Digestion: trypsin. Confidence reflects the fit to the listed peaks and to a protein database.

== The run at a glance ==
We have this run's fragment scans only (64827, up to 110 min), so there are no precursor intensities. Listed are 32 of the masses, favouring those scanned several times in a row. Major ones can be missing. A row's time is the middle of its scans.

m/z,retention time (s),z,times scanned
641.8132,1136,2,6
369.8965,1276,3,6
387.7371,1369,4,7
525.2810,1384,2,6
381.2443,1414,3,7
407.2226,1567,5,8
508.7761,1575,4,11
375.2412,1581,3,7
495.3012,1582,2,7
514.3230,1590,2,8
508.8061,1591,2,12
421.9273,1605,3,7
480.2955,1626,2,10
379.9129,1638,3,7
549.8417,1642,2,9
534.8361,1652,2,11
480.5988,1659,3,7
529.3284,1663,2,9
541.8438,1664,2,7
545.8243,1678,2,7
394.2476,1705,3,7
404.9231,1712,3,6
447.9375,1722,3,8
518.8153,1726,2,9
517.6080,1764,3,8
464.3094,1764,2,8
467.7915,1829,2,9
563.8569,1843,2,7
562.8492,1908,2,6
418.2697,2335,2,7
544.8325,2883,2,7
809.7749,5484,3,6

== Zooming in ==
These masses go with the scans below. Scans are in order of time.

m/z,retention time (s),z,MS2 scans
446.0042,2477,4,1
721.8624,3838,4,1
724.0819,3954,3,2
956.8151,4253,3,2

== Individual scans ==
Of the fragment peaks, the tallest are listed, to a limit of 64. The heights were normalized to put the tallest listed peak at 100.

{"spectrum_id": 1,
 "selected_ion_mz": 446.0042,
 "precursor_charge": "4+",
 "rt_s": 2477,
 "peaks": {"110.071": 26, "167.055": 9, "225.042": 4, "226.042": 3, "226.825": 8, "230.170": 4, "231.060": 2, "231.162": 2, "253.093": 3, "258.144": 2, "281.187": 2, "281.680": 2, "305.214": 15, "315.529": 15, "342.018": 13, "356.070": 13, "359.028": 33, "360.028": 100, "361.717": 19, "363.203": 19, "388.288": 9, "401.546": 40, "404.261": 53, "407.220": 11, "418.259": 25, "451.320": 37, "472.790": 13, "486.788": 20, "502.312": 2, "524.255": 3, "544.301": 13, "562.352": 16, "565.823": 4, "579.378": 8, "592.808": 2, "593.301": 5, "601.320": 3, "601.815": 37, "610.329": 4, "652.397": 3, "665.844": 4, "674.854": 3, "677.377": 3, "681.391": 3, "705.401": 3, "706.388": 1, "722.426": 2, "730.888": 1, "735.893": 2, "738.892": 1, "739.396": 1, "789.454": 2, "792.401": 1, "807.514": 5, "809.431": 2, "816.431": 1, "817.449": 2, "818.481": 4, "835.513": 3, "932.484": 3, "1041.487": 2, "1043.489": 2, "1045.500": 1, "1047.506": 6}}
Peak assignments:
| m/z | ion |
|---|---|
| 401.55 | b7^3+ |
| 451.32 | y1 |
| 601.82 | b7^2+ |
| 110.07 | imm H |
| 418.26 | b4^2+ |
| 486.79 | b5^2+ |
| 361.72 | b3^2+ |
| 363.20 | b6^3+ |
| 562.35 | y2-NH3 |
| 305.21 | intact tag |
| 544.30 | b6^2+ |
| 579.38 | y2 |
| 807.51 | a4 |
| 593.30 | b7-NH3^2+ |
| 665.84 | b8^2+ |
| 818.48 | b4-NH3 |
| 705.40 | b3-NH3 |
| 253.09 | int(HD) |
| 677.38 | y3-NH3 |
| 835.51 | b4 |
| 592.81 | b7-H2O^2+ |
| 722.43 | b3 |
| 281.68 | y2-NH3^2+ |
| 231.06 | int(DD) |
| 809.43 | y4 |
| 231.16 | b1^2+ |
| 792.40 | y4-NH3 |
First choice: [TMTpro]-RFNIHDDQK[TMTpro] (confidence 99%)

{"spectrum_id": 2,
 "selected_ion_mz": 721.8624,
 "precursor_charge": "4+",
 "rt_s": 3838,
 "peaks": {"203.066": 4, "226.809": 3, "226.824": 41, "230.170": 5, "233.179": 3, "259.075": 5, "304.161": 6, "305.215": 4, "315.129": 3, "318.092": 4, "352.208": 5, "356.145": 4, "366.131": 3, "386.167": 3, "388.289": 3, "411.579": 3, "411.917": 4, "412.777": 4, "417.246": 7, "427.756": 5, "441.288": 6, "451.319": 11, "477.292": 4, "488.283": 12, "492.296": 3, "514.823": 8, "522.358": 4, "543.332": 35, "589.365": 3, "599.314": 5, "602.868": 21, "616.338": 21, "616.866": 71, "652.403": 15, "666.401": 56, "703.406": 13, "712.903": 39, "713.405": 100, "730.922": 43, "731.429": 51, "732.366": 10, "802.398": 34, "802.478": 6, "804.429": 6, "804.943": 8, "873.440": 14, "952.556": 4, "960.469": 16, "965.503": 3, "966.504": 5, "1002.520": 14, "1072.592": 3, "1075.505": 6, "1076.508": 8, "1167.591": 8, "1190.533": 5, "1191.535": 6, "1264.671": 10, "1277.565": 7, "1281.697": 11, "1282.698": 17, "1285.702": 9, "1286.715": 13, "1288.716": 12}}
Peak assignments:
| m/z | ion |
|---|---|
| 616.87 | b6^2+ |
| 666.40 | b7^2+ |
| 731.43 | b8^2+ 13C |
| 730.92 | b8^2+ |
| 543.33 | b5^2+ |
| 802.40 | y7 |
| 616.34 | y5 |
| 960.47 | y9 |
| 873.44 | y8 |
| 488.28 | y4 |
| 514.82 | b4^2+ |
| 1277.57 | y12 |
| 417.25 | y3 |
| 1191.54 | y11 13C |
| 304.16 | y2 |
| 1075.51 | y10 |
| 441.29 | b3^2+ |
| 599.31 | y5-NH3 |
| 1190.53 | y11 |
| 318.09 | int(SDD) |
| 203.07 | int(SD) |
| 305.22 | intact tag |
| 412.78 | b2^2+ |
| 315.13 | int(ADQ) |
| 386.17 | int(AADQ) |
First choice: [TMTpro]-SK[TMTpro]GFGFVEM[Oxidation]SDDSAADQAIER (confidence 99%)

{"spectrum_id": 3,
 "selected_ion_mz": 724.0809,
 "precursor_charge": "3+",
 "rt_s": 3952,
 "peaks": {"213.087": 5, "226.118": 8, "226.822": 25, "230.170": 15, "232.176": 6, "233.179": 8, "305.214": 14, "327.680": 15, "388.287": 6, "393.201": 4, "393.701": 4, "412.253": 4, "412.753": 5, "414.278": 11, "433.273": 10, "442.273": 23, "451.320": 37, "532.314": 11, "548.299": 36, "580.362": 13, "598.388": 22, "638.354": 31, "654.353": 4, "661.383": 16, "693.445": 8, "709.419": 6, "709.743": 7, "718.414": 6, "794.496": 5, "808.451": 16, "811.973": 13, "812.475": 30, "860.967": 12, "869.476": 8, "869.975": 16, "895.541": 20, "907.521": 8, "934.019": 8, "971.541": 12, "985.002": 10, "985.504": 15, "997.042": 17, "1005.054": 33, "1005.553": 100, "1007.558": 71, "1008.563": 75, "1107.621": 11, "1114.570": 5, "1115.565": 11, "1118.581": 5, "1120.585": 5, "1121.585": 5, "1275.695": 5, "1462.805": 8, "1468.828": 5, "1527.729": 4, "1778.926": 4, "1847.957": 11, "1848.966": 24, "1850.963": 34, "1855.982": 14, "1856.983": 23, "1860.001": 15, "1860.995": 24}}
Peak assignments:
| m/z | ion |
|---|---|
| 451.32 | y1 |
| 548.30 | b2 |
| 638.35 | b8^2+ |
| 895.54 | y5 |
| 808.45 | b4 |
| 661.38 | b3 |
| 305.21 | intact tag |
| 580.36 | y2 |
| 811.97 | y11^2+ |
| 860.97 | y12-NH3^2+ |
| 1107.62 | y7 |
| 532.31 | b6^2+ |
| 433.27 | b1 |
| 693.45 | y3 |
| 907.52 | b5 |
| 718.41 | precursor-NH3^3+ |
| 794.50 | y4 |
| 1275.70 | b8 |
First choice: [TMTpro]-QDIFVRPDTTLEK[TMTpro] (confidence 99%)

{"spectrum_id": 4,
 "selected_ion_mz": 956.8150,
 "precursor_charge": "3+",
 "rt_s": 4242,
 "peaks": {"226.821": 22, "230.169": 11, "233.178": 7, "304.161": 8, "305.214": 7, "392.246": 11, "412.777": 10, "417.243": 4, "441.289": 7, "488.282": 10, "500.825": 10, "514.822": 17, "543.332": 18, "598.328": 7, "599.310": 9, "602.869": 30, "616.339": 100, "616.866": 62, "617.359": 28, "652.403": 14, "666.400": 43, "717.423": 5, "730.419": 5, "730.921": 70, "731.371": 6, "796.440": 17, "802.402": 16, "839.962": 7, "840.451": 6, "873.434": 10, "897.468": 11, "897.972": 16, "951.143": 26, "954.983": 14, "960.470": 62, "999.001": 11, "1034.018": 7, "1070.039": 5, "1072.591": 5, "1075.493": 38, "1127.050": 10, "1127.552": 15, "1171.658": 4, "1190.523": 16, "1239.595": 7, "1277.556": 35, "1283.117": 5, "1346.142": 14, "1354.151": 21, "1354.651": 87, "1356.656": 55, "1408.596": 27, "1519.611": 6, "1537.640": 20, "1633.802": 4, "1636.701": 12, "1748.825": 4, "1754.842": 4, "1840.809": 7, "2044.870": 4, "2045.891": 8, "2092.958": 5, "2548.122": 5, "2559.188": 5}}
Relative to scan 2, this peptide measures about 16.00 Da lighter. Recurring here: scan 2's y4, y5, y7, y8, y9, y10, y11 and y12.
Peak assignments:
| m/z | ion |
|---|---|
| 616.34 | y5 |
| 730.92 | b8^2+ |
| 616.87 | b6^2+ |
| 960.47 | y9 |
| 666.40 | b7^2+ |
| 1075.49 | y10 |
| 1277.56 | y12 |
| 1408.60 | y13 |
| 951.14 | precursor-NH3^3+ |
| 1537.64 | y14 |
| 543.33 | b5^2+ |
| 796.44 | b9^2+ |
| 514.82 | b4^2+ |
| 802.40 | y7 |
| 897.97 | b11^2+ 13C |
| 1190.52 | y11 |
| 1127.55 | b16^2+ 13C |
| 954.98 | b12^2+ |
| 1636.70 | y15 |
| 392.25 | b1 |
| 897.47 | b11^2+ |
| 412.78 | b2^2+ |
| 873.43 | y8 |
| 1127.05 | b16^2+ |
| 488.28 | y4 |
| 599.31 | y5-NH3 |
| 304.16 | y2 |
| 305.21 | intact tag |
| 1840.81 | y17 |
| 1034.02 | b14^2+ |
| 839.96 | b10^2+ |
| 441.29 | b3^2+ |
| 598.33 | y5-H2O |
| 731.37 | y6 |
| 2044.87 | y19 |
| 417.24 | y3 |
First choice: [TMTpro]-SK[TMTpro]GFGFVEMSDDSAADQAIER (confidence 99%)

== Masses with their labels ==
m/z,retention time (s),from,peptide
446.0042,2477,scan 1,[TMTpro]-RFNIHDDQK[TMTpro]
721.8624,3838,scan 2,[TMTpro]-SK[TMTpro]GFGFVEM[Oxidation]SDDSAADQAIER
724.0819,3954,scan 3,[TMTpro]-QDIFVRPDTTLEK[TMTpro]
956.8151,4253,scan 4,[TMTpro]-SK[TMTpro]GFGFVEMSDDSAADQAIER